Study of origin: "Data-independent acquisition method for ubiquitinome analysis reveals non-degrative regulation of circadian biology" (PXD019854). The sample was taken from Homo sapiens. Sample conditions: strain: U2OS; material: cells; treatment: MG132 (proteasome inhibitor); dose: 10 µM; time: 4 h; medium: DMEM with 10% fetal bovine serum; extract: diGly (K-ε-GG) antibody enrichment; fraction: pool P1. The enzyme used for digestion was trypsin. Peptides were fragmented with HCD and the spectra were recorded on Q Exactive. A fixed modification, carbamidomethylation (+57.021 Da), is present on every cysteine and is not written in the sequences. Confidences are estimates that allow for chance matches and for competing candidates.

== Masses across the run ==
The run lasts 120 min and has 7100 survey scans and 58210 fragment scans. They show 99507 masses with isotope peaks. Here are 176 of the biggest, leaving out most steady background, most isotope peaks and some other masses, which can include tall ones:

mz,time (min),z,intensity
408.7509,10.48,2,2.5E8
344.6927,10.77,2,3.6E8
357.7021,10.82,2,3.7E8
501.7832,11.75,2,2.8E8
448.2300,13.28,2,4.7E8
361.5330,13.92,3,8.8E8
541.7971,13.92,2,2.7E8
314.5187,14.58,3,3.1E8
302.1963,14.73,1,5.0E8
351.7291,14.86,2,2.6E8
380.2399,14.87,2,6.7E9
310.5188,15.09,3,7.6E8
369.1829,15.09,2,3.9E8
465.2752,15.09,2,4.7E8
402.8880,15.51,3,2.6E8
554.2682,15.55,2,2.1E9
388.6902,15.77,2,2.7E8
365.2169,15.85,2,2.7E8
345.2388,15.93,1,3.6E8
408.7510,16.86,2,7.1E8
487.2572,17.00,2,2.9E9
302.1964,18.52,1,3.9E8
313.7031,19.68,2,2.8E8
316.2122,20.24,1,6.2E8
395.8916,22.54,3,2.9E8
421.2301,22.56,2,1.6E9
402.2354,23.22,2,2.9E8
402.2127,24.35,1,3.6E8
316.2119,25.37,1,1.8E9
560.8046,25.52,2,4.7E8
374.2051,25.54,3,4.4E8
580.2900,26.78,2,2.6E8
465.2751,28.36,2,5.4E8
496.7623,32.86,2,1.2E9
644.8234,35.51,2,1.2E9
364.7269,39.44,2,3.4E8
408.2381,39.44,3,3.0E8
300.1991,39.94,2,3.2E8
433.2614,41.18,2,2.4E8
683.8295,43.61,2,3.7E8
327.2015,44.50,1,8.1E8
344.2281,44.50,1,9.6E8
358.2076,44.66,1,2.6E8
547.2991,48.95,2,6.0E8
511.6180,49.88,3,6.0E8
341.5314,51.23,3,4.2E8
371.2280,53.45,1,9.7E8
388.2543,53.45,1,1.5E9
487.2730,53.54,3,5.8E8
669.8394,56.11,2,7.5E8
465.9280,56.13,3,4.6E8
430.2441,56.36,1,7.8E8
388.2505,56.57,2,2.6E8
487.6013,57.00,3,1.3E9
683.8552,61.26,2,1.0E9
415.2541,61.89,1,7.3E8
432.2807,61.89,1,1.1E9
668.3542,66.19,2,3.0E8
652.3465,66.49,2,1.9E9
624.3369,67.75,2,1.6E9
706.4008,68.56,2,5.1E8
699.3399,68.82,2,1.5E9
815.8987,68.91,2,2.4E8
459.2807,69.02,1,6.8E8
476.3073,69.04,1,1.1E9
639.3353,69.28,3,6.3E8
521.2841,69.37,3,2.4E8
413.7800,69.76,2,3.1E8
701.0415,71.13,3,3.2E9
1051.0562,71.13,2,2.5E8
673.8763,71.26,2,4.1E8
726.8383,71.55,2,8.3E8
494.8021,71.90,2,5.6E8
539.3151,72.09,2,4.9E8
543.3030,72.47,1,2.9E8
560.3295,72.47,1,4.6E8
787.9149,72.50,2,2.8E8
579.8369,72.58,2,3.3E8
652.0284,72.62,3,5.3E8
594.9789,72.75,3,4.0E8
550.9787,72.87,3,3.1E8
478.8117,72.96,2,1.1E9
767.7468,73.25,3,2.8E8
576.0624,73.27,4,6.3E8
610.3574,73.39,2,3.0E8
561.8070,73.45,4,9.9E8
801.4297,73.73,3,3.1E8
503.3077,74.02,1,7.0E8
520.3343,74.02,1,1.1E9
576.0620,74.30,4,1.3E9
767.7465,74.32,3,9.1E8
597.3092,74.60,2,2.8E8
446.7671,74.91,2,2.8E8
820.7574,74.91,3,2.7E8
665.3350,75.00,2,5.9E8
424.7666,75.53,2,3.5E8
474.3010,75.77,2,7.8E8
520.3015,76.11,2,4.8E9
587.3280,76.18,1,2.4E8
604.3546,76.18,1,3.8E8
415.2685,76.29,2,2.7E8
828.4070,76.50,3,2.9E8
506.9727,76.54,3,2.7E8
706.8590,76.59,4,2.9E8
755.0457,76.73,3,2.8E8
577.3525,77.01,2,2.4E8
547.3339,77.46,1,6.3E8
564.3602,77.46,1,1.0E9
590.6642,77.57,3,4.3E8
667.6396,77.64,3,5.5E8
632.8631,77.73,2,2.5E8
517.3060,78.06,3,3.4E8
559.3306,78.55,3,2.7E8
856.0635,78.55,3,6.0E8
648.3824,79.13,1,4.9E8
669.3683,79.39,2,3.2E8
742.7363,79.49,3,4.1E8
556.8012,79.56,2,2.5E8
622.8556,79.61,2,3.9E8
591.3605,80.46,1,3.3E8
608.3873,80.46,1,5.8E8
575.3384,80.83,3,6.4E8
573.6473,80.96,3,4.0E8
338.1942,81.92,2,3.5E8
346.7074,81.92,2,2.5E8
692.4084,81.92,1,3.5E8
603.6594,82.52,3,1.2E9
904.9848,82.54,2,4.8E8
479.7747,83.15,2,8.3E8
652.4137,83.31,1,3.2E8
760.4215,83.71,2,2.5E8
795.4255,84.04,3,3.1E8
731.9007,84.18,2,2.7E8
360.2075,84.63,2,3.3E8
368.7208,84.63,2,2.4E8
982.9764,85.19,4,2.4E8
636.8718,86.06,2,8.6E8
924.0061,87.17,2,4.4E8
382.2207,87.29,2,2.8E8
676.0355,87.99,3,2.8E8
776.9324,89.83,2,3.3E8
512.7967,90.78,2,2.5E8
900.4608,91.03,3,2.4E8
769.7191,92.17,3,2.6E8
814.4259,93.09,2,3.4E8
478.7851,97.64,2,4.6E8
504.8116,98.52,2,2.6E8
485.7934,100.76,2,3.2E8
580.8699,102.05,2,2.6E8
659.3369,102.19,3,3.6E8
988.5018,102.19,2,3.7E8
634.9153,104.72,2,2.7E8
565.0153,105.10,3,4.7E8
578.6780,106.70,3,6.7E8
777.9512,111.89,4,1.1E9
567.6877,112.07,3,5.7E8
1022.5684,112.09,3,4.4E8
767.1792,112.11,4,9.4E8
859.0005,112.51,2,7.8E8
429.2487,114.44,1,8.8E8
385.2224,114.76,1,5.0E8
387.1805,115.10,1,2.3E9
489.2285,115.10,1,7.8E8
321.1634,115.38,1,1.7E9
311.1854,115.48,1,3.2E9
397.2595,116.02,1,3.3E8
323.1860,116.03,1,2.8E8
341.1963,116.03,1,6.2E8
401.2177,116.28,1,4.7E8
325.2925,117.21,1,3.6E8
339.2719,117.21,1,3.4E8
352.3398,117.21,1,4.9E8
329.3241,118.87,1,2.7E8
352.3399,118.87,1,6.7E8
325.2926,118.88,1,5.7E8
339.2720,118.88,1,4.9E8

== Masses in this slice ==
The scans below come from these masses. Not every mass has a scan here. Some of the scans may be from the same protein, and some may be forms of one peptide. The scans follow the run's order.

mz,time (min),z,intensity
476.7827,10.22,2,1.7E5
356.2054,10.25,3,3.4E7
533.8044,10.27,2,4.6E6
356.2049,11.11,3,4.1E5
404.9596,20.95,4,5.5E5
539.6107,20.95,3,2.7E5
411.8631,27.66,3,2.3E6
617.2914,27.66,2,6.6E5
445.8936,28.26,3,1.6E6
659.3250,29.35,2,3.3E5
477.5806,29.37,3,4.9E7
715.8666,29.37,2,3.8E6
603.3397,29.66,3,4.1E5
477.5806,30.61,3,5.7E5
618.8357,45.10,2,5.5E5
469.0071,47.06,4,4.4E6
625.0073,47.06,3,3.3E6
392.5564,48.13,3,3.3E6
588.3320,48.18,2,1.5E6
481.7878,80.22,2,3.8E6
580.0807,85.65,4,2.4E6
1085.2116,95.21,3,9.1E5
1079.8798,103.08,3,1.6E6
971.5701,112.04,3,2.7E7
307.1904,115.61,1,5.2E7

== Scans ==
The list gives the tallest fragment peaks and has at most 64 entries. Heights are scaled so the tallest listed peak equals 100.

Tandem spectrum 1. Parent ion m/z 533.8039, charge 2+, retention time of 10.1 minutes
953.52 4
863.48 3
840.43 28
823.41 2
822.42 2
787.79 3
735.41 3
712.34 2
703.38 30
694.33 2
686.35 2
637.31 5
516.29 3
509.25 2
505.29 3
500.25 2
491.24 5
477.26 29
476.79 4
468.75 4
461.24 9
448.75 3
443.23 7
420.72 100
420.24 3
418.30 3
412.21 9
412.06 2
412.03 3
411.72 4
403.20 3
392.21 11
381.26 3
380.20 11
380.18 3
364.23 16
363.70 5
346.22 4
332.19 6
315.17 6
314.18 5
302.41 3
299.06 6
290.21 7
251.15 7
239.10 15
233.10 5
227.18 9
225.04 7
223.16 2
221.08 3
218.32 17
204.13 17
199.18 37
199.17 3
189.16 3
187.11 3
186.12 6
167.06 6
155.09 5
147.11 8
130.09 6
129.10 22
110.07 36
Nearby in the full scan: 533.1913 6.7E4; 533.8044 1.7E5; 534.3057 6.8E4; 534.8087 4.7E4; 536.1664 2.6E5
Shortlist: {"ILHK(+114.04)EQGK": "99%"}
Source protein: Lysosomal dipeptide transporter MFSD1 (MFSD1, Q9H3U5)
Peak assignments:
110.07 → immonium H
129.10 → y1-H2O
130.09 → y1-NH3
147.11 → y1
186.12 → y2-H2O
187.11 → y2-NH3
199.18 → a2
204.13 → y2
223.16 → internal LH-CO
227.18 → b2
251.15 → internal LH
314.18 → y3-H2O
315.17 → y3-NH3
332.19 → y3
346.22 → b3-H2O
364.23 → b3
380.20 → internal HK(+114.04)
411.72 → y6-H2O^2+
412.21 → y6-NH3^2+
420.72 → y6^2+
443.23 → y4-H2O
461.24 → y4
468.75 → y7-NH3^2+
477.26 → y7^2+
491.24 → internal HK(+114.04)E-H2O
500.25 → internal K(+114.04)EQ
509.25 → internal HK(+114.04)E
637.31 → internal HK(+114.04)EQ
686.35 → y5-NH3
703.38 → y5
735.41 → b5
822.42 → y6-H2O
823.41 → y6-NH3
840.43 → y6
863.48 → b6
953.52 → y7

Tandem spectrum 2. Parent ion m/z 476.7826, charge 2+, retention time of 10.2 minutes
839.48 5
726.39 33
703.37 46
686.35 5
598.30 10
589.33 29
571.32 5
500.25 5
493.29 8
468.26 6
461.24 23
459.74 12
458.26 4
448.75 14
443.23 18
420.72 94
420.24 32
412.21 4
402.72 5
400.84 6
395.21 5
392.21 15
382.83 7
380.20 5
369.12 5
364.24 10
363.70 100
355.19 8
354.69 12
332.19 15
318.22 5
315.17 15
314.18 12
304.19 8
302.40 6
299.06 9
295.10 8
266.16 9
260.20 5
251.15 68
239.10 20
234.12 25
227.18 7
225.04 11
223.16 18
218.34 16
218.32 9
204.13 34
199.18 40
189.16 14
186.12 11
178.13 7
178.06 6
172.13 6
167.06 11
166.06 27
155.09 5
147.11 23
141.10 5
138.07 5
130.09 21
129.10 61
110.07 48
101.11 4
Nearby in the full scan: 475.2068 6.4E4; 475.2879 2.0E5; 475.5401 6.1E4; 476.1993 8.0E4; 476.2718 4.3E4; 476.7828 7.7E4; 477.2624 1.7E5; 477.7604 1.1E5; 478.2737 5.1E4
Against scan 1, this peptide measures about 114.04 Da lighter. Shared peaks include that scan's b2, b3, y1, y2, y3 and y4. Shifted by that mass, divided by the ion's charge: that scan's y5 to 589.33, y6 to 726.39, y6^2+ to 363.70, y7 to 839.48, y7^2+ to 420.24.
Shortlist: {"ILHKEQGK": "99%"}
Source protein: Lysosomal dipeptide transporter MFSD1 (MFSD1, Q9H3U5)
Peak assignments:
101.11 → immonium K
110.07 → immonium H
129.10 → y1-H2O
130.09 → y1-NH3
147.11 → y1
186.12 → y2-H2O
199.18 → a2
204.13 → y2
223.16 → internal LH-CO
227.18 → b2
251.15 → internal LH
266.16 → internal HK
314.18 → y3-H2O
315.17 → y3-NH3
332.19 → y3
354.69 → y6-H2O^2+
355.19 → y6-NH3^2+
363.70 → y6^2+
364.24 → b3
395.21 → internal HKE
420.24 → y7^2+
443.23 → y4-H2O
461.24 → y4
571.32 → y5-H2O
589.33 → y5
726.39 → y6
839.48 → y7

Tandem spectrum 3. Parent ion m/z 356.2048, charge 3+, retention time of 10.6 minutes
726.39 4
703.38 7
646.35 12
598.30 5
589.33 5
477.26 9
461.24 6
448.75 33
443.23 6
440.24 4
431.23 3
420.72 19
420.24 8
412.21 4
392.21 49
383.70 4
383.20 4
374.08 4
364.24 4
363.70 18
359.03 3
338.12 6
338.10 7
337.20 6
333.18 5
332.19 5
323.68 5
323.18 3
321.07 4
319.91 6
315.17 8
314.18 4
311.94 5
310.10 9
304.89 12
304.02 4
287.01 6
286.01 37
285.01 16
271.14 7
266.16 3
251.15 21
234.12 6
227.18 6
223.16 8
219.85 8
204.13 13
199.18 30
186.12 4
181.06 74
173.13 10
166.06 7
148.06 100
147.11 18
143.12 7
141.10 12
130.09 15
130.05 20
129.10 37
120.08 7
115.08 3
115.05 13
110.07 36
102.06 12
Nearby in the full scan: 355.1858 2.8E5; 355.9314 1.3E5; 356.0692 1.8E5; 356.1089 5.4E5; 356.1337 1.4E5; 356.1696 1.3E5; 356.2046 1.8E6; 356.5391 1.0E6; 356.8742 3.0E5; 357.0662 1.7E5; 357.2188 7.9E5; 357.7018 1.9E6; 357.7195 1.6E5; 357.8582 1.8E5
The same neutral mass as scan 1, in a different charge state. Shared peaks include scan 1's b3, y1, y2, y3, y4, y5, y6^2+ and y7^2+.
Shortlist: {"ILHK(+114.04)EQGK": "99%"}
Source protein: Lysosomal dipeptide transporter MFSD1 (MFSD1, Q9H3U5)
Peak assignments:
102.06 → immonium E
110.07 → immonium H
129.10 → y1-H2O
130.09 → y1-NH3
147.11 → y1
186.12 → y2-H2O
199.18 → a2
204.13 → y2
227.18 → b2
314.18 → y3-H2O
315.17 → y3-NH3
332.19 → y3
364.24 → b3
412.21 → y6-NH3^2+
420.72 → y6^2+
443.23 → y4-H2O
461.24 → y4
477.26 → y7^2+
703.38 → y5

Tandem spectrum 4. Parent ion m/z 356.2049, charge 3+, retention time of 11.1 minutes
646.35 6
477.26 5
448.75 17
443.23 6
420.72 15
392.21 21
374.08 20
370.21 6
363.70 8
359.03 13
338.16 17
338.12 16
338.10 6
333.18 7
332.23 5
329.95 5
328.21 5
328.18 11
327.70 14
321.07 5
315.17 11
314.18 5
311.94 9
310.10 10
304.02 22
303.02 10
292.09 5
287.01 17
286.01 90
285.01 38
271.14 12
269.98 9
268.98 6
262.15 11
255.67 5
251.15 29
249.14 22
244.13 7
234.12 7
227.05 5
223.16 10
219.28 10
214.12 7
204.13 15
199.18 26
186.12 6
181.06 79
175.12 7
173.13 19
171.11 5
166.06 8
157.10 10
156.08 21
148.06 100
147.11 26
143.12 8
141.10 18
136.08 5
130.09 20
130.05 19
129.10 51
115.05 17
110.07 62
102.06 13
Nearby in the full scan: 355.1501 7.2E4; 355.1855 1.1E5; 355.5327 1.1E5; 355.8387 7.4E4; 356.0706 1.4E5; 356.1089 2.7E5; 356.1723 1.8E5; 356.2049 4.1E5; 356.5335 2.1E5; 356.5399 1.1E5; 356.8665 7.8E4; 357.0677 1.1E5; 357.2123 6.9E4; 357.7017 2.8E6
The same precursor as scan 3. Shared peaks include that scan's y1, y2, y6^2+ and y7^2+.
Shortlist: {"ILHK(+114.04)EQGK": "99%"}
Source protein: Lysosomal dipeptide transporter MFSD1 (MFSD1, Q9H3U5)
Peak assignments:
102.06 → immonium E
110.07 → immonium H
129.10 → y1-H2O
130.09 → y1-NH3
147.11 → y1
186.12 → y2-H2O
199.18 → a2
204.13 → y2
314.18 → y3-H2O
315.17 → y3-NH3
420.72 → y6^2+
443.23 → y4-H2O
477.26 → y7^2+

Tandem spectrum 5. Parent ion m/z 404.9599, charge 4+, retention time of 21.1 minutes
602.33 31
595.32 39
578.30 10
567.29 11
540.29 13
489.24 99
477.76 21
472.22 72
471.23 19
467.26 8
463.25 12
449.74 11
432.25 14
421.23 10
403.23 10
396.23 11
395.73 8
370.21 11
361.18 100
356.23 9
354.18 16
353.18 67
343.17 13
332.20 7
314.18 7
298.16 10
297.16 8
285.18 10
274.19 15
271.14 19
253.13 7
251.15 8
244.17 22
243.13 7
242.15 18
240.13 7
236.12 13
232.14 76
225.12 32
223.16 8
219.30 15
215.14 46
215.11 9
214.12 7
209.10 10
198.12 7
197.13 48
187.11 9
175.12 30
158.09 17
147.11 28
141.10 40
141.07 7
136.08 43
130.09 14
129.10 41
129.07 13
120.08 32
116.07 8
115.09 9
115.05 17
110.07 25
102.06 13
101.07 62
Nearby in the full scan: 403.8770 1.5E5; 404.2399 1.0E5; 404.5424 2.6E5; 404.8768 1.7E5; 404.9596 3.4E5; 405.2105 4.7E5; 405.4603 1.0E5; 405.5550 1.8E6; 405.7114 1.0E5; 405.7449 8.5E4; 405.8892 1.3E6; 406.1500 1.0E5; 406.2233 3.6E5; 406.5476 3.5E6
Shortlist: {"AK(+114.04)SQYSGQLHEVR": "90%"}
Source protein: Oxysterol-binding protein-related protein 10 (OSBPL10, Q9BXB5)
Peak assignments:
101.07 → immonium Q
102.06 → immonium E
110.07 → immonium H
136.08 → immonium Y
158.09 → y1-NH3
175.12 → y1
274.19 → y2
297.16 → b2-NH3
314.18 → b2
403.23 → y3
463.25 → y8^2+
540.29 → y4

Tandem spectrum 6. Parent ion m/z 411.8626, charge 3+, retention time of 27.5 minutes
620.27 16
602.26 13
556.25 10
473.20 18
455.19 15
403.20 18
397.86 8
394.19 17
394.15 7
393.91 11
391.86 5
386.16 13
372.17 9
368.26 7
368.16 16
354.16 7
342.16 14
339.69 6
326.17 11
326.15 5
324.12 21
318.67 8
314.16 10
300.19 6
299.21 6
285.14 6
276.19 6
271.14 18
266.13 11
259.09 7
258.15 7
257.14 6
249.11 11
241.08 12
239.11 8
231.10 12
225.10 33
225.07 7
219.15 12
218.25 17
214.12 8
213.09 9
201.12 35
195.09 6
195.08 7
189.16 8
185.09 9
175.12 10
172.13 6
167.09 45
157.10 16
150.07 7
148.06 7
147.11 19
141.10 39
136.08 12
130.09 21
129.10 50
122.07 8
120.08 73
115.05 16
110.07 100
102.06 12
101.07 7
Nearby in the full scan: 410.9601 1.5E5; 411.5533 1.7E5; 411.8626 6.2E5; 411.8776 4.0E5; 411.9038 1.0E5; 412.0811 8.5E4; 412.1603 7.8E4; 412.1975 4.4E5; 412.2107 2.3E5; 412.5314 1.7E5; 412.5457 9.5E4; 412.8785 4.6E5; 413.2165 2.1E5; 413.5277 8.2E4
Shortlist: {"EEIK(+114.04)FSHTE": "99%"}
Source protein: Lysosomal dipeptide transporter MFSD1 (MFSD1, Q9H3U5)
Peak assignments:
102.06 → a1
110.07 → immonium H
120.08 → immonium F
148.06 → y1
231.10 → a2
241.08 → b2-H2O
249.11 → y2
259.09 → b2
326.15 → internal SHT
354.16 → internal FSH-H2O
368.16 → y3-H2O
372.17 → internal FSH
386.16 → y3
455.19 → y4-H2O
473.20 → y4
602.26 → y5-H2O
620.27 → y5

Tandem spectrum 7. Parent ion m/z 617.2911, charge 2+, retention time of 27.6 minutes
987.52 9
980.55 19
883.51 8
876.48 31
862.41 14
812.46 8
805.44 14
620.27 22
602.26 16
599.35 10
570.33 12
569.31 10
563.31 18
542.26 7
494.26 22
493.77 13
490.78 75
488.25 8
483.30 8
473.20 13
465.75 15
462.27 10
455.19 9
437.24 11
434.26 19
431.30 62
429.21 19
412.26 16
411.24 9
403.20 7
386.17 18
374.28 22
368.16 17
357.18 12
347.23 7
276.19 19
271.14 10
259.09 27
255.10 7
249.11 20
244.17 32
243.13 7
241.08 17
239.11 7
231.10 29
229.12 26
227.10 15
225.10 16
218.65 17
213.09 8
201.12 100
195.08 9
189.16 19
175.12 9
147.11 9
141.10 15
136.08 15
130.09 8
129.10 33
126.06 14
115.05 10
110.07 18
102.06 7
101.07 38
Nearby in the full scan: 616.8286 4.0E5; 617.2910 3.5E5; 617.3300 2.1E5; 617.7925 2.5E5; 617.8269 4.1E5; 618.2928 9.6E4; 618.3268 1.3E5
The same neutral mass as scan 6, in a different charge state and at about the same time. Shared peaks include that scan's b2, y2, y3, y4 and y5.
Shortlist: {"EEIK(+114.04)FSHTE": "99%"}
Source protein: Lysosomal dipeptide transporter MFSD1 (MFSD1, Q9H3U5)
Peak assignments:
102.06 → a1
110.07 → immonium H
231.10 → a2
241.08 → b2-H2O
249.11 → y2
259.09 → b2
368.16 → y3-H2O
386.17 → y3
455.19 → y4-H2O
473.20 → y4
488.25 → y7^2+
602.26 → y5-H2O
620.27 → y5
862.41 → y6

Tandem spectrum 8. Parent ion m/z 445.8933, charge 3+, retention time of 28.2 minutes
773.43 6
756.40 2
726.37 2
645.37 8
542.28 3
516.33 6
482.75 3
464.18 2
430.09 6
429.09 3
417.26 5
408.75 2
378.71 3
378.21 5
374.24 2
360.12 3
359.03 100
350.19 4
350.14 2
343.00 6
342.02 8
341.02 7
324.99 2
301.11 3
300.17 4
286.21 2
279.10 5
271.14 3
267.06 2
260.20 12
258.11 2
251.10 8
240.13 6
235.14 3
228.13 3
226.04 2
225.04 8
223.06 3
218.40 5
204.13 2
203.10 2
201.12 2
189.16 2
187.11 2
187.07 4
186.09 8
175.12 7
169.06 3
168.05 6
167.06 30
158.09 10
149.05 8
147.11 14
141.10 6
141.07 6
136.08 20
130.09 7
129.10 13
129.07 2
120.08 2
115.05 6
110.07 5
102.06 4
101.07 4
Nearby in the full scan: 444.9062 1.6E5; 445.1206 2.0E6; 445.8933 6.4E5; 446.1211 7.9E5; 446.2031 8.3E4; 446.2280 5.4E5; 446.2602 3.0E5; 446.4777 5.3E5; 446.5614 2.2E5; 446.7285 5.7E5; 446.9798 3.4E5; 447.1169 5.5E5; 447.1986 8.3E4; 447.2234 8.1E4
Shortlist: {"NADYVQEVK(+114.04)R": "99%"}
Source protein: Synaptic vesicle membrane protein VAT-1 homolog-like (VAT1L, Q9HCJ6)
Peak assignments:
101.07 → immonium Q
102.06 → immonium E
136.08 → immonium Y
158.09 → a2
169.06 → b2-NH3
175.12 → y1
186.09 → b2
301.11 → b3
350.14 → internal ADY
378.21 → y5-H2O^2+
378.71 → y5-NH3^2+
417.26 → y2
464.18 → b4
516.33 → y3
645.37 → y4
756.40 → y5-NH3
773.43 → y5

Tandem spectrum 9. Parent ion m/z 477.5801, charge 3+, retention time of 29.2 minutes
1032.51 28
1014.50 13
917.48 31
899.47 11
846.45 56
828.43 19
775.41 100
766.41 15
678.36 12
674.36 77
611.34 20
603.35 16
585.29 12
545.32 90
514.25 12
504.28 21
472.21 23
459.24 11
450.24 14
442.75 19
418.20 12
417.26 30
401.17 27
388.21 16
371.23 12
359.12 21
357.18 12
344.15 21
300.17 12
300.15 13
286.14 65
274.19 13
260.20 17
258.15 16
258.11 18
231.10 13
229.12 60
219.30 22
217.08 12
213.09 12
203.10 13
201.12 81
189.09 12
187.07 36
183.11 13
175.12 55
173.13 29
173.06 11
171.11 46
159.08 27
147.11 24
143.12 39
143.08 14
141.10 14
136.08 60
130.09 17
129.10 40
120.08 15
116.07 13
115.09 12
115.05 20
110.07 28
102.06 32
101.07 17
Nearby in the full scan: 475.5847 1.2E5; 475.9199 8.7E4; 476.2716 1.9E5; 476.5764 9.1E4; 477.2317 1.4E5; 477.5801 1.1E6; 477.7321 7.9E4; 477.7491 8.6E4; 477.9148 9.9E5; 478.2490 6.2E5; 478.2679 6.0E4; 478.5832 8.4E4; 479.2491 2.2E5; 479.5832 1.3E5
Shortlist: {"LGDIDAATEQK(+114.04)R": "99%"}
Source protein: Oxysterol-binding protein-related protein 10 (OSBPL10, Q9BXB5)
Peak assignments:
101.07 → immonium Q
102.06 → immonium E
115.09 → internal AA-CO
143.08 → internal AA
143.12 → a2
159.08 → internal DA-CO
171.11 → b2
173.06 → internal GD
175.12 → y1
187.07 → internal DA
201.12 → internal DI-CO
203.10 → internal TE-CO
213.09 → internal TE-H2O
229.12 → internal DI
231.10 → internal TE
258.11 → internal EQ
258.15 → a3
286.14 → b3
300.15 → internal IDA
344.15 → internal DID
388.21 → y5^2+
401.17 → internal GDID
417.26 → y2
450.24 → y7-H2O^2+
459.24 → y7^2+
514.25 → b5
545.32 → y3
585.29 → b6
674.36 → y4
775.41 → y5
828.43 → y6-H2O
846.45 → y6
899.47 → y7-H2O
917.48 → y7
1014.50 → y8-H2O
1032.51 → y8

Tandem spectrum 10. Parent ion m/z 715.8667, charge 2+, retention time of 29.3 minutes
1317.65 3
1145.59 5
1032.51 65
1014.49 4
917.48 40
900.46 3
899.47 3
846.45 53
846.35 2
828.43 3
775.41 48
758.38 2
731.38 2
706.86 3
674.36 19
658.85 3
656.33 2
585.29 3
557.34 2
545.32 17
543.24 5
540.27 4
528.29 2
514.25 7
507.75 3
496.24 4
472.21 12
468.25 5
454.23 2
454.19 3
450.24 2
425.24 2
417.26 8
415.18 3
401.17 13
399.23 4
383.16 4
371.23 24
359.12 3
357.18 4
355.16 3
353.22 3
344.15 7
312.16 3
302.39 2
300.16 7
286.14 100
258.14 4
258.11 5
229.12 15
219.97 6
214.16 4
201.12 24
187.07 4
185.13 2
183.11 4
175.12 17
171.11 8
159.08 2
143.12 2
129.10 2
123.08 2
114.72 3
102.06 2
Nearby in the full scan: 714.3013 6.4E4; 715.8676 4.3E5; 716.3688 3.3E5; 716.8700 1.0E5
Same neutral mass as scan 9, in a different charge state and at about the same time. Shared peaks include that scan's y1, y2, y3, y4, y5, y6, y7 and y8.
Shortlist: {"LGDIDAATEQK(+114.04)R": "99%"}
Source protein: Oxysterol-binding protein-related protein 10 (OSBPL10, Q9BXB5)
Peak assignments:
102.06 → immonium E
143.12 → a2
159.08 → internal DA-CO
171.11 → b2
175.12 → y1
187.07 → internal DA
201.12 → internal DI-CO
229.12 → internal DI
258.11 → internal EQ
258.14 → a3
286.14 → b3
300.16 → internal IDA
344.15 → internal DID
371.23 → a4
399.23 → b4
401.17 → internal GDID
415.18 → internal DIDA
417.26 → y2
450.24 → y7-H2O^2+
496.24 → b5-H2O
507.75 → y8-H2O^2+
514.25 → b5
528.29 → y3-NH3
545.32 → y3
585.29 → b6
674.36 → y4
706.86 → p-H2O^2+
758.38 → y5-NH3
775.41 → y5
828.43 → y6-H2O
846.45 → y6
899.47 → y7-H2O
900.46 → y7-NH3
917.48 → y7
1014.49 → y8-H2O
1032.51 → y8
1145.59 → y9
1317.65 → y11

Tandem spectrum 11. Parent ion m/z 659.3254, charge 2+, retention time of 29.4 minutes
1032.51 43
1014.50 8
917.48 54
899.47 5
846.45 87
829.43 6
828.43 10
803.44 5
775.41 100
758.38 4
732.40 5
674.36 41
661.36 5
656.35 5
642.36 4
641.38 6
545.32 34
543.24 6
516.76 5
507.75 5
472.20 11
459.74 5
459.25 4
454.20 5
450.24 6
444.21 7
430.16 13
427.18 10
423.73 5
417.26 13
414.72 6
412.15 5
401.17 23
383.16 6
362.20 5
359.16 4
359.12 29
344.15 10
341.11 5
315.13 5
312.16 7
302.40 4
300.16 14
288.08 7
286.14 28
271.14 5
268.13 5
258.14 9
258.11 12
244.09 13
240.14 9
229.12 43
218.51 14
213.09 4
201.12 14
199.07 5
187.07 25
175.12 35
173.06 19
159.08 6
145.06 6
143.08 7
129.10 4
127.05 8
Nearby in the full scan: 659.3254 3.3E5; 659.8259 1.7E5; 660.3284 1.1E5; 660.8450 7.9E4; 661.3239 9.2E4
Against scan 9, the neutral mass is about 113.08 Da lighter. The two peak together, so the shorter may have broken off the longer in the ion source. Shared peaks include that scan's y2, y3, y4, y5, y6, y7, y7^2+ and y8. Moved by the same mass: scan 9's b3 to 173.06 (b2 here), b5 to 401.17 (b4 here), b6 to 472.20 (b5 here).
Shortlist: {"GDIDAATEQK(+114.04)R": "99%"}
Source protein: Oxysterol-binding protein-related protein 10 (OSBPL10, Q9BXB5)
Peak assignments:
143.08 → internal AA
145.06 → a2
159.08 → internal DA-CO
173.06 → b2
175.12 → y1
187.07 → internal DA
201.12 → internal DI-CO
229.12 → internal DI
258.11 → internal EQ
258.14 → a3
268.13 → b3-H2O
286.14 → b3
300.16 → internal IDA
344.15 → internal DID
359.16 → internal TEQ
383.16 → b4-H2O
401.17 → b4
414.72 → y6-H2O^2+
417.26 → y2
423.73 → y6^2+
444.21 → a5
450.24 → y7-H2O^2+
454.20 → b5-H2O
459.25 → y7^2+
472.20 → b5
507.75 → y8-H2O^2+
516.76 → y8^2+
543.24 → b6
545.32 → y3
656.35 → y4-H2O
674.36 → y4
758.38 → y5-NH3
775.41 → y5
828.43 → y6-H2O
829.43 → y6-NH3
846.45 → y6
899.47 → y7-H2O
917.48 → y7
1014.50 → y8-H2O
1032.51 → y8

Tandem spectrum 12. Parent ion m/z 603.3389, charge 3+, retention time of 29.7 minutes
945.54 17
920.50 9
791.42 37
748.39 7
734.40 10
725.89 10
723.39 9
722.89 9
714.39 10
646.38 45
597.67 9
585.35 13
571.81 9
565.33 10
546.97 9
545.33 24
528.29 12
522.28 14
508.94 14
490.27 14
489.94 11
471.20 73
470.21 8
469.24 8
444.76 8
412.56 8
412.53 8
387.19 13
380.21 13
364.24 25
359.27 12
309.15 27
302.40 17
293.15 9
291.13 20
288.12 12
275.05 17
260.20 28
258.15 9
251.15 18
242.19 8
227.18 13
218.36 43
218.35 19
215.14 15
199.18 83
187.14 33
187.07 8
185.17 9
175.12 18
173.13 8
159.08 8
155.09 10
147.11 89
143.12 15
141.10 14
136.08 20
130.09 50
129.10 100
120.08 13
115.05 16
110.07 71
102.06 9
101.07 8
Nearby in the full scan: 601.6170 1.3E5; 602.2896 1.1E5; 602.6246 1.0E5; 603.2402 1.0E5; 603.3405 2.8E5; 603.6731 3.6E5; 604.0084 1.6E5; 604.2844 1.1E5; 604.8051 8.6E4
Relative to scan 1, this peptide measures about 741.40 Da heavier. The peaks in common include scan 1's b2, b3 and y1. Moved by the same mass, divided by the ion's charge: scan 1's y2 to 945.54 (y8 here), y6^2+ to 791.42 (y12^2+ here).
Shortlist: {"ILHK(+114.04)EQGK(+114.04)TGEVIK": "75%"}
Source protein: Lysosomal dipeptide transporter MFSD1 (MFSD1, Q9H3U5), if the peptide is right
Peak assignments:
101.07 → immonium Q
102.06 → immonium E
110.07 → immonium H
129.10 → y1-H2O
130.09 → y1-NH3
147.11 → y1
159.08 → internal TG
187.07 → internal GE
199.18 → a2
227.18 → b2
242.19 → y2-H2O
251.15 → internal LH
260.20 → y2
288.12 → internal TGE
359.27 → y3
364.24 → b3
380.21 → internal HK(+114.04)
387.19 → internal TGEV
444.76 → y7^2+
528.29 → y9-H2O^2+
545.33 → y5
597.67 → p-NH3^3+
646.38 → y6
714.39 → y11-NH3^2+
722.89 → y11^2+
723.39 → y11^2+ M+1
791.42 → y12^2+
920.50 → b7
945.54 → y8

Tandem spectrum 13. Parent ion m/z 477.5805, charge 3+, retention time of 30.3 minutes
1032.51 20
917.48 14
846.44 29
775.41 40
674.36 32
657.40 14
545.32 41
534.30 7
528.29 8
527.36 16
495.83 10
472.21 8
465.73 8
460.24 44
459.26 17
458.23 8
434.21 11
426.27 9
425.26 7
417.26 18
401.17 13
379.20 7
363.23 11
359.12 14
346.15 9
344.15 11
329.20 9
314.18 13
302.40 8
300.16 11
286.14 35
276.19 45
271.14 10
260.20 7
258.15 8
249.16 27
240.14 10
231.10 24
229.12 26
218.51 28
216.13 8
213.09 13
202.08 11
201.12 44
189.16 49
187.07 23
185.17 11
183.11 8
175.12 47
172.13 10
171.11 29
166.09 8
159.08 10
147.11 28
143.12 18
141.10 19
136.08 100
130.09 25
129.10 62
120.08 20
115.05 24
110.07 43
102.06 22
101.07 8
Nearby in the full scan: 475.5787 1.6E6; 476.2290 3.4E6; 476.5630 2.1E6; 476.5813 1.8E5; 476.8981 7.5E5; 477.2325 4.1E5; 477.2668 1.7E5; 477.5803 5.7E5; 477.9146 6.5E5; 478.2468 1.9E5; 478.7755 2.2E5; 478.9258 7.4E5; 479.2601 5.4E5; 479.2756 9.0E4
Same neutral mass as scan 10, at another charge. Shared peaks include that scan's y1, y2, y3, y4, y5, y6, y7 and y8.
Shortlist: {"LGDIDAATEQK(+114.04)R": "99%"}
Source protein: Oxysterol-binding protein-related protein 10 (OSBPL10, Q9BXB5)
Peak assignments:
101.07 → immonium Q
102.06 → immonium E
143.12 → a2
171.11 → b2
175.12 → y1
258.15 → a3
286.14 → b3
300.16 → internal IDA
344.15 → internal DID
379.20 → y5-H2O^2+
401.17 → internal GDID
417.26 → y2
528.29 → y3-NH3
545.32 → y3
674.36 → y4
775.41 → y5
846.44 → y6
917.48 → y7
1032.51 → y8

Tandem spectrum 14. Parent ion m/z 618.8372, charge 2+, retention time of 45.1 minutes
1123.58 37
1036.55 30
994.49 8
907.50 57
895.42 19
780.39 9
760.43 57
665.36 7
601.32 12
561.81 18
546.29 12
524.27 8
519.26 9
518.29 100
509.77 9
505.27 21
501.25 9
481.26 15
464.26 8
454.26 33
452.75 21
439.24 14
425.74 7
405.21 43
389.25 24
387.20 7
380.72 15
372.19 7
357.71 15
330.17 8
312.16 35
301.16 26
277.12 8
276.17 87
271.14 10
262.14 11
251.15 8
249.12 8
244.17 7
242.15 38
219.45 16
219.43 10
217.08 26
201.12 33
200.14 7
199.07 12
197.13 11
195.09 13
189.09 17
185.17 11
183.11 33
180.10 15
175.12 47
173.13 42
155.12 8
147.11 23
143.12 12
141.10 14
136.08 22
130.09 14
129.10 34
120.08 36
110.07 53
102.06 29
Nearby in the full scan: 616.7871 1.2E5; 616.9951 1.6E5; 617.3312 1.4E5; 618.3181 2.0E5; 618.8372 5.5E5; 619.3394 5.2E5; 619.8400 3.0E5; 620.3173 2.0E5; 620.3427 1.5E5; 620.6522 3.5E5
Shortlist: {"LSEFK(+114.04)LETR": "90%"}
Source protein: 3'-5' exoribonuclease 1 (ERI1, Q8IV48)
Peak assignments:
102.06 → immonium E
120.08 → immonium F
173.13 → a2
175.12 → y1
183.11 → b2-H2O
189.09 → internal SE-CO
199.07 → internal SE-H2O
201.12 → b2
217.08 → internal SE
249.12 → internal EF-CO
276.17 → y2
277.12 → internal EF
312.16 → b3-H2O
330.17 → b3
380.72 → y5^2+
387.20 → y3-H2O
405.21 → y3
454.26 → y6^2+
501.25 → internal EFK(+114.04)-H2O
509.77 → y7-H2O^2+
518.29 → y4
519.26 → internal EFK(+114.04)
760.43 → y5
907.50 → y6
1036.55 → y7
1123.58 → y8

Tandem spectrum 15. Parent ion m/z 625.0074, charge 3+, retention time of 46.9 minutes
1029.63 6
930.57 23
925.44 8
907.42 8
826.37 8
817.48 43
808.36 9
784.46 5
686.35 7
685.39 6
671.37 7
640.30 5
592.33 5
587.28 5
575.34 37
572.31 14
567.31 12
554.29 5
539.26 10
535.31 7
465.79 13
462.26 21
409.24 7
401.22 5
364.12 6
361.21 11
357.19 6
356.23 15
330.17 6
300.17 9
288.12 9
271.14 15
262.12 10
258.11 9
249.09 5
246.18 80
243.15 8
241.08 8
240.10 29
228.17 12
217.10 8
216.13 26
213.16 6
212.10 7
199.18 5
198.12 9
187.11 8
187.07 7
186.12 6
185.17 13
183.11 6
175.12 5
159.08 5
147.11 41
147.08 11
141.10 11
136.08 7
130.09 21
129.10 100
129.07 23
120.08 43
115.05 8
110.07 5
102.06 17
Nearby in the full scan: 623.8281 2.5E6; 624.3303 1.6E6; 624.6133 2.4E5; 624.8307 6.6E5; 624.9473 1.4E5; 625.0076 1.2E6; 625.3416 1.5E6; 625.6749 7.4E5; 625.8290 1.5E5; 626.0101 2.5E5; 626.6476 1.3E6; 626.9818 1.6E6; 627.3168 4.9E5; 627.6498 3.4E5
Shortlist: {"EQGK(+114.04)TGEVIK(+114.04)LTDVK": "90%"}
Source protein: Lysosomal dipeptide transporter MFSD1 (MFSD1, Q9H3U5)
Peak assignments:
102.06 → a1
129.10 → y1-H2O
130.09 → y1-NH3
147.11 → y1
159.08 → internal TG
185.17 → internal VI-CO
187.07 → internal GE
213.16 → internal VI
228.17 → y2-H2O
240.10 → b2-H2O
241.08 → b2-NH3
246.18 → y2
258.11 → b2
288.12 → internal TGE
300.17 → internal GK(+114.04)
330.17 → internal LTD
356.23 → internal IK(+114.04)
361.21 → y3
401.22 → internal GK(+114.04)T
409.24 → y6^2+
462.26 → y4
465.79 → y7^2+
539.26 → b4-H2O
572.31 → internal K(+114.04)LTD
575.34 → y5
640.30 → b5-H2O
817.48 → y6
826.37 → b7-H2O
925.44 → b8-H2O
930.57 → y7
1029.63 → y8

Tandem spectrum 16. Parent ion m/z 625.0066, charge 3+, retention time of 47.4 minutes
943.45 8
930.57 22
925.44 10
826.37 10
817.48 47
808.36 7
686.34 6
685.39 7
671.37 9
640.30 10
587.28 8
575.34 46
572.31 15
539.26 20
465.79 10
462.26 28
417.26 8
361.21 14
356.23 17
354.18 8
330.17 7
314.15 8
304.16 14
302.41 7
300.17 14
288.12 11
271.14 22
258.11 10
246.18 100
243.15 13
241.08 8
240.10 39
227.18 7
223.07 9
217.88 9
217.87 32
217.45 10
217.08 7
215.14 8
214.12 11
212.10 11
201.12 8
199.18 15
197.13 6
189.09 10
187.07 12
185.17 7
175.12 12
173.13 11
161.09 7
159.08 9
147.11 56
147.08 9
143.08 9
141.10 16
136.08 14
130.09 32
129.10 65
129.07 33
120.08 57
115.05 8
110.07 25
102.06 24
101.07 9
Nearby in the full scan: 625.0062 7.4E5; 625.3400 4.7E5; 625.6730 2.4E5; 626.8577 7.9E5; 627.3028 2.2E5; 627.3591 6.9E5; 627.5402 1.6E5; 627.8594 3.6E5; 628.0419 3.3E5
Same precursor as scan 15. Recurring here: that scan's y1, y2, y3, y4, y5, y6, y7 and y7^2+.
Shortlist: {"EQGK(+114.04)TGEVIK(+114.04)LTDVK": "90%"}
Source protein: Lysosomal dipeptide transporter MFSD1 (MFSD1, Q9H3U5)
Peak assignments:
101.07 → immonium Q
102.06 → a1
129.10 → y1-H2O
130.09 → y1-NH3
147.11 → y1
159.08 → internal TG
187.07 → internal GE
189.09 → internal TD-CO
197.13 → internal LT-H2O
215.14 → internal LT
217.08 → internal TD
240.10 → b2-H2O
241.08 → b2-NH3
246.18 → y2
258.11 → b2
288.12 → internal TGE
300.17 → internal GK(+114.04)
330.17 → internal LTD
356.23 → internal IK(+114.04)
361.21 → y3
462.26 → y4
465.79 → y7^2+
539.26 → b4-H2O
572.31 → internal K(+114.04)LTD
575.34 → y5
640.30 → b5-H2O
817.48 → y6
826.37 → b7-H2O
925.44 → b8-H2O
930.57 → y7
943.45 → b8

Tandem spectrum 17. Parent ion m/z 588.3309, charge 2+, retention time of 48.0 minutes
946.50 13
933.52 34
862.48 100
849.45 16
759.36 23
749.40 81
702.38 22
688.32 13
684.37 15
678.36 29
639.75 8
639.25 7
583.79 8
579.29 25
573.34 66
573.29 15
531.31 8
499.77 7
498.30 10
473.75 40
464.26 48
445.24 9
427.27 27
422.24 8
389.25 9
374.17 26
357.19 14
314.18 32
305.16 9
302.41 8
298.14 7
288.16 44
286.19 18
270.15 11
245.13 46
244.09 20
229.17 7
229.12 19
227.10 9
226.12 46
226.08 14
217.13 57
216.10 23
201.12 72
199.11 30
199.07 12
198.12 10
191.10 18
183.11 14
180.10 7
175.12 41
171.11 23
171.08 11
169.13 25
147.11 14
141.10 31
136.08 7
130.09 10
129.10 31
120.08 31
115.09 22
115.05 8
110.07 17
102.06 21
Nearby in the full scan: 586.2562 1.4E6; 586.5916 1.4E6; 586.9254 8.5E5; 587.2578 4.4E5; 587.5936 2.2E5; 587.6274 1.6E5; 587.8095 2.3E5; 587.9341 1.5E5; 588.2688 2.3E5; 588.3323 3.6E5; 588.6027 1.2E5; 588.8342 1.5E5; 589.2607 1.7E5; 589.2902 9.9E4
Shortlist: {"K(+114.04)ALAVDAAFR": "99%"}
Source protein: SAC3 domain-containing protein 1 (SAC3D1, A6NKF1)
Peak assignments:
120.08 → immonium F
175.12 → y1
286.19 → a2
305.16 → y2-NH3
314.18 → b2
427.27 → b3
464.26 → y4
498.30 → b4
579.29 → y5
678.36 → y6
749.40 → y7
862.48 → y8
933.52 → y9

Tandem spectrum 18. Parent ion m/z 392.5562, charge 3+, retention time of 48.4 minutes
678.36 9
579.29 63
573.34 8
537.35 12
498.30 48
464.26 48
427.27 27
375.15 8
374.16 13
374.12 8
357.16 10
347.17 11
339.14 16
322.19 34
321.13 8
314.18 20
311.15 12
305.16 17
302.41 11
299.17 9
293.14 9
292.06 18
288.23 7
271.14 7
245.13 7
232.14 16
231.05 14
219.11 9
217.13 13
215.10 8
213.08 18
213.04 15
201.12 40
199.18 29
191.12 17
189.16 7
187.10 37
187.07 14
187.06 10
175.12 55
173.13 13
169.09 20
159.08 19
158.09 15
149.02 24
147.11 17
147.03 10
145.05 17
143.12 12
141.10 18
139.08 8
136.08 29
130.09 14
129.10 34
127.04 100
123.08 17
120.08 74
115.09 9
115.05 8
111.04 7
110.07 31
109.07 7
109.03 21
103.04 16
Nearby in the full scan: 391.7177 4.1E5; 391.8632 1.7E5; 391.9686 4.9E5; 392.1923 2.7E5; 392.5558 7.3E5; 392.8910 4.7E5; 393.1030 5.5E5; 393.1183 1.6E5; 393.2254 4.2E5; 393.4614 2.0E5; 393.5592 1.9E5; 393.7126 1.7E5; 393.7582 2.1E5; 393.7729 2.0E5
Same neutral mass as scan 17, in a different charge state and at about the same time. Shared peaks include scan 17's b2, b3, b4, y1, y4, y5 and y6.
Shortlist: {"K(+114.04)ALAVDAAFR": "99%"}
Source protein: SAC3 domain-containing protein 1 (SAC3D1, A6NKF1)
Peak assignments:
120.08 → immonium F
158.09 → y1-NH3
175.12 → y1
305.16 → y2-NH3
314.18 → b2
322.19 → y2
427.27 → b3
464.26 → y4
498.30 → b4
579.29 → y5
678.36 → y6

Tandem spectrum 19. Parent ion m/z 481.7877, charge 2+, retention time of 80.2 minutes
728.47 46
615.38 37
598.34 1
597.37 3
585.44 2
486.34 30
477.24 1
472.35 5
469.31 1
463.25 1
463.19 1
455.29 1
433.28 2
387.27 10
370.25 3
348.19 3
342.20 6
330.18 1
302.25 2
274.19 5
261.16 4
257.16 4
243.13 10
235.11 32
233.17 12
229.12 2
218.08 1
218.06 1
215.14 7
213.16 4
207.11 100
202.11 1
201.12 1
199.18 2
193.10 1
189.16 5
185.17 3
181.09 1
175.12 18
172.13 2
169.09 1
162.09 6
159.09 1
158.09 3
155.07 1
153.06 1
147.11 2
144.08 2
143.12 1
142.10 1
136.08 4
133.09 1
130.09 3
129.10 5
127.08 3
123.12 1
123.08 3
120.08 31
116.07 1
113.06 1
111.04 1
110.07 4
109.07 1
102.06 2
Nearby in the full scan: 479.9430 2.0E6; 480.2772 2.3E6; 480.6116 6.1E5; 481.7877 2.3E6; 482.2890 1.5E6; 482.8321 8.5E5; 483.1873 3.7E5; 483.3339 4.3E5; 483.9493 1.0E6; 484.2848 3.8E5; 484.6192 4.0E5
Shortlist: {"YALEIVVR": "35%"}
Peak assignments:
102.06 → immonium E
136.08 → immonium Y
158.09 → y1-NH3
175.12 → y1
185.17 → internal IV-CO
207.11 → a2
213.16 → internal IV
215.14 → internal LE-CO
235.11 → b2
243.13 → internal LE
257.16 → y2-NH3
274.19 → y2
330.18 → b3-H2O
342.20 → internal EIV
348.19 → b3
455.29 → internal LEIV
469.31 → y4-NH3
477.24 → b4
486.34 → y4
597.37 → y5-H2O
615.38 → y5
728.47 → y6

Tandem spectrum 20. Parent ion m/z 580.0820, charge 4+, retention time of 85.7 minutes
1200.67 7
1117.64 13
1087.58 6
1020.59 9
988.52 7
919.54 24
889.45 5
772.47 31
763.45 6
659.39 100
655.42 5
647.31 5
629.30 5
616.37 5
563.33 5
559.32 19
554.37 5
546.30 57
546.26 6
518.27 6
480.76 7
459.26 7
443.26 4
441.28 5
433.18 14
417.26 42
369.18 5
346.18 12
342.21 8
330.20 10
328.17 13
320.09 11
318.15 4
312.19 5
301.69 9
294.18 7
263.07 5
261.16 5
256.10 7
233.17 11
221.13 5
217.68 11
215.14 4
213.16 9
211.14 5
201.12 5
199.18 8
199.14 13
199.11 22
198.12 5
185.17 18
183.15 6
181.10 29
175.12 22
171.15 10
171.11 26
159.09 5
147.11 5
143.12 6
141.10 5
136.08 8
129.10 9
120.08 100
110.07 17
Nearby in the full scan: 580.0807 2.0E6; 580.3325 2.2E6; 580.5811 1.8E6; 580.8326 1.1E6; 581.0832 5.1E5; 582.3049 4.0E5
Shortlist: {"LGM(+15.99)DLTK(+114.04)VVLPTFILEK(+114.04)R": "90%"}
Source protein: Oxysterol-binding protein-related protein 10 (OSBPL10, Q9BXB5)
Peak assignments:
120.08 → immonium F
143.12 → a2
171.11 → b2
171.15 → internal VV-CO
175.12 → y1
181.10 → internal PT-H2O
183.15 → internal LP-CO
185.17 → internal VL-CO
199.11 → internal PT
199.14 → internal VV
211.14 → internal LP
213.16 → internal VL
215.14 → internal LT
233.17 → internal FI-CO
261.16 → internal FI
263.07 → internal M(+15.99)D
294.18 → internal LPT-H2O
312.19 → internal LPT
318.15 → b3
320.09 → internal GM(+15.99)D
328.17 → internal PTF-H2O
330.20 → y4^2+
342.21 → internal K(+114.04)V
346.18 → internal PTF
369.18 → b4-CH4SO
417.26 → y2
433.18 → b4
441.28 → internal K(+114.04)VV
443.26 → internal TK(+114.04)V
459.26 → internal LPTF
518.27 → a5
546.26 → b5
546.30 → y3
554.37 → internal K(+114.04)VVL
559.32 → y8^2+
629.30 → b6-H2O
647.31 → b6
659.39 → y4
772.47 → y5
889.45 → b7
919.54 → y6
988.52 → b8
1020.59 → y7
1087.58 → b9
1117.64 → y8
1200.67 → b10

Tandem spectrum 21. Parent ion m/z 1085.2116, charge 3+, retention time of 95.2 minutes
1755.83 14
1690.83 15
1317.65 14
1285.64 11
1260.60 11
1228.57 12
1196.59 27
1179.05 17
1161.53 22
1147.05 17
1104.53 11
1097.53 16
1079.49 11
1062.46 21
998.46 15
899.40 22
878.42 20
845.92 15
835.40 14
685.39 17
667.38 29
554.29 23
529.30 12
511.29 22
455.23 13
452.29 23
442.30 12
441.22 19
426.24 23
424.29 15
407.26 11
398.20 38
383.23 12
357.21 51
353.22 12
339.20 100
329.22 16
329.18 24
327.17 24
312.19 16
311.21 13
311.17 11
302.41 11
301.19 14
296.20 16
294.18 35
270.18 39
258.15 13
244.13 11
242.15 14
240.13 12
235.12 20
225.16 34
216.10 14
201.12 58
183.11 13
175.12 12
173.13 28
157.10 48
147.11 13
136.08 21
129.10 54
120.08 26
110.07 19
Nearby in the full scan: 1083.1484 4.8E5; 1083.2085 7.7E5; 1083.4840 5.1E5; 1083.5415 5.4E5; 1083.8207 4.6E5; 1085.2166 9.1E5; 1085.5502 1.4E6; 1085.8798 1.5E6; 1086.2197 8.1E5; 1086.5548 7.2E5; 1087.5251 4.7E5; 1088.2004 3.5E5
Shortlist: {"GVLSLSGAIVSLSDEAPHM(+15.99)LVVYSANGEM(+15.99)FK": "90%"}
Source protein: Oxysterol-binding protein-related protein 10 (OSBPL10, Q9BXB5)
Peak assignments:
110.07 → immonium H
120.08 → immonium F
129.10 → a2
136.08 → immonium Y
147.11 → y1
157.10 → b2
173.13 → internal LS-CO
183.11 → internal LS-H2O
201.12 → internal LS
216.10 → internal SGA
235.12 → internal PH
240.13 → internal LSG-H2O
242.15 → internal GAI
258.15 → internal LSG
270.18 → b3
294.18 → y2
329.18 → internal LSGA
329.22 → a4
339.20 → b4-H2O
357.21 → b4
441.22 → y3
452.29 → b5-H2O
667.38 → b8-H2O
685.39 → b8
835.40 → y8-CH4SO
899.40 → y8
998.46 → y9-CH4SO
1062.46 → y9
1097.53 → y10-CH4SO
1147.05 → y21-CH4SO^2+
1161.53 → y10
1179.05 → y21^2+
1196.59 → y22-CH4SO^2+
1228.57 → y22^2+
1260.60 → y11
1690.83 → y15-CH4SO

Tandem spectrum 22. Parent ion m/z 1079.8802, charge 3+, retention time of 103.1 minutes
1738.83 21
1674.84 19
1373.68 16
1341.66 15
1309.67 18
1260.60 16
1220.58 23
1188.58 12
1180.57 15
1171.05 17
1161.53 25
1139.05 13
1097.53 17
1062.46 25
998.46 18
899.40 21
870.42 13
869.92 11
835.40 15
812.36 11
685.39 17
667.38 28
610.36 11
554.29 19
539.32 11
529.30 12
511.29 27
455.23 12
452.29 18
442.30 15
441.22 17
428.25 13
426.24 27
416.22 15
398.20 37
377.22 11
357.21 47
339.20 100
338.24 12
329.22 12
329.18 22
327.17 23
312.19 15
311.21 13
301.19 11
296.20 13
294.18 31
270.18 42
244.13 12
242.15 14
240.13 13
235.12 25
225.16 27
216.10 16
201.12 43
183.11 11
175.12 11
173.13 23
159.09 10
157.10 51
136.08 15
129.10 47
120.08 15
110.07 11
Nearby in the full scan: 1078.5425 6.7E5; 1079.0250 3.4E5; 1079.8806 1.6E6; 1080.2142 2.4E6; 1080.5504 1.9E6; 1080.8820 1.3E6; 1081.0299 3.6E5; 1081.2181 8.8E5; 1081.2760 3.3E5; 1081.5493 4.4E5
Compared with scan 21, this peptide measures about 15.99 Da lighter. Recurring here: scan 21's b4, b8, y2, y3, y8, y9, y10 and y11. Shifted by that mass, divided by the ion's charge: that scan's y21^2+ to 1171.05, y22^2+ to 1220.58.
Shortlist: {"GVLSLSGAIVSLSDEAPHMLVVYSANGEM(+15.99)FK": "99%"}
Source protein: Oxysterol-binding protein-related protein 10 (OSBPL10, Q9BXB5)
Peak assignments:
110.07 → immonium H
120.08 → immonium F
129.10 → a2
136.08 → immonium Y
157.10 → b2
173.13 → internal LS-CO
183.11 → internal LS-H2O
201.12 → internal LS
216.10 → internal SGA
235.12 → internal PH
242.15 → internal GAI
270.18 → b3
294.18 → y2
329.18 → internal LSGA
329.22 → a4
339.20 → b4-H2O
357.21 → b4
377.22 → y3-CH4SO
441.22 → y3
452.29 → b5-H2O
539.32 → b6-H2O
667.38 → b8-H2O
685.39 → b8
812.36 → y7
835.40 → y8-CH4SO
869.92 → y15^2+
870.42 → y15^2+ M+1
899.40 → y8
998.46 → y9-CH4SO
1062.46 → y9
1097.53 → y10-CH4SO
1139.05 → y21-CH4SO^2+
1161.53 → y10
1171.05 → y21^2+
1188.58 → y22-CH4SO^2+
1220.58 → y22^2+
1260.60 → y11
1373.68 → y12
1674.84 → y15-CH4SO
1738.83 → y15

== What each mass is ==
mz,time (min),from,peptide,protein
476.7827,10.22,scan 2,ILHKEQGK,MFSD1
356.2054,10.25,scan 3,ILHK(+114.04)EQGK,MFSD1
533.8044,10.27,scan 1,ILHK(+114.04)EQGK,MFSD1
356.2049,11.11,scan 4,ILHK(+114.04)EQGK,MFSD1
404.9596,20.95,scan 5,AK(+114.04)SQYSGQLHEVR,OSBPL10
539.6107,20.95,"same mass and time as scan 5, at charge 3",AK(+114.04)SQYSGQLHEVR,OSBPL10
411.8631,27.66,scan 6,EEIK(+114.04)FSHTE,MFSD1
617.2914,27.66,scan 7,EEIK(+114.04)FSHTE,MFSD1
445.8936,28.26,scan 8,NADYVQEVK(+114.04)R,VAT1L
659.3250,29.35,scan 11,GDIDAATEQK(+114.04)R,OSBPL10
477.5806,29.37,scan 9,LGDIDAATEQK(+114.04)R,OSBPL10
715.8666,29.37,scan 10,LGDIDAATEQK(+114.04)R,OSBPL10
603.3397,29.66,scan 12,ILHK(+114.04)EQGK(+114.04)TGEVIK (uncertain),"MFSD1, if the peptide is right"
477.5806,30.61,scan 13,LGDIDAATEQK(+114.04)R,OSBPL10
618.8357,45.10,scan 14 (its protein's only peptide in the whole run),LSEFK(+114.04)LETR,ERI1 (rests on one peptide)
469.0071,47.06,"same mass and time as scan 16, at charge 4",EQGK(+114.04)TGEVIK(+114.04)LTDVK,MFSD1
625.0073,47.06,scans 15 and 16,EQGK(+114.04)TGEVIK(+114.04)LTDVK,MFSD1
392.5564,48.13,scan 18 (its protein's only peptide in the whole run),K(+114.04)ALAVDAAFR,SAC3D1 (rests on one peptide)
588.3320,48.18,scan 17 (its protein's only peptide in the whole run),K(+114.04)ALAVDAAFR,SAC3D1 (rests on one peptide)
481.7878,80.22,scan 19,YALEIVVR (only a guess),-
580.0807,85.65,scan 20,LGM(+15.99)DLTK(+114.04)VVLPTFILEK(+114.04)R,OSBPL10
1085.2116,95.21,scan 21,GVLSLSGAIVSLSDEAPHM(+15.99)LVVYSANGEM(+15.99)FK,OSBPL10
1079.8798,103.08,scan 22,GVLSLSGAIVSLSDEAPHMLVVYSANGEM(+15.99)FK,OSBPL10
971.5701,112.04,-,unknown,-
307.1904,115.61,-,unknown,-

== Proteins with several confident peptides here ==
- Scans 1, 2, 3, 4, 6, 7, 15 and 16: 3 peptides of Lysosomal dipeptide transporter MFSD1 (MFSD1, Q9H3U5). These scans cover residues 242-260 and 457-465 of its 465 residues. Scan 12 may belong here too.
- Scans 5, 9, 10, 11, 13, 20, 21 and 22: 5 peptides of Oxysterol-binding protein-related protein 10 (OSBPL10, Q9BXB5). These scans cover residues 120-150, 230-242, 409-426 and 711-722 of its 764 residues.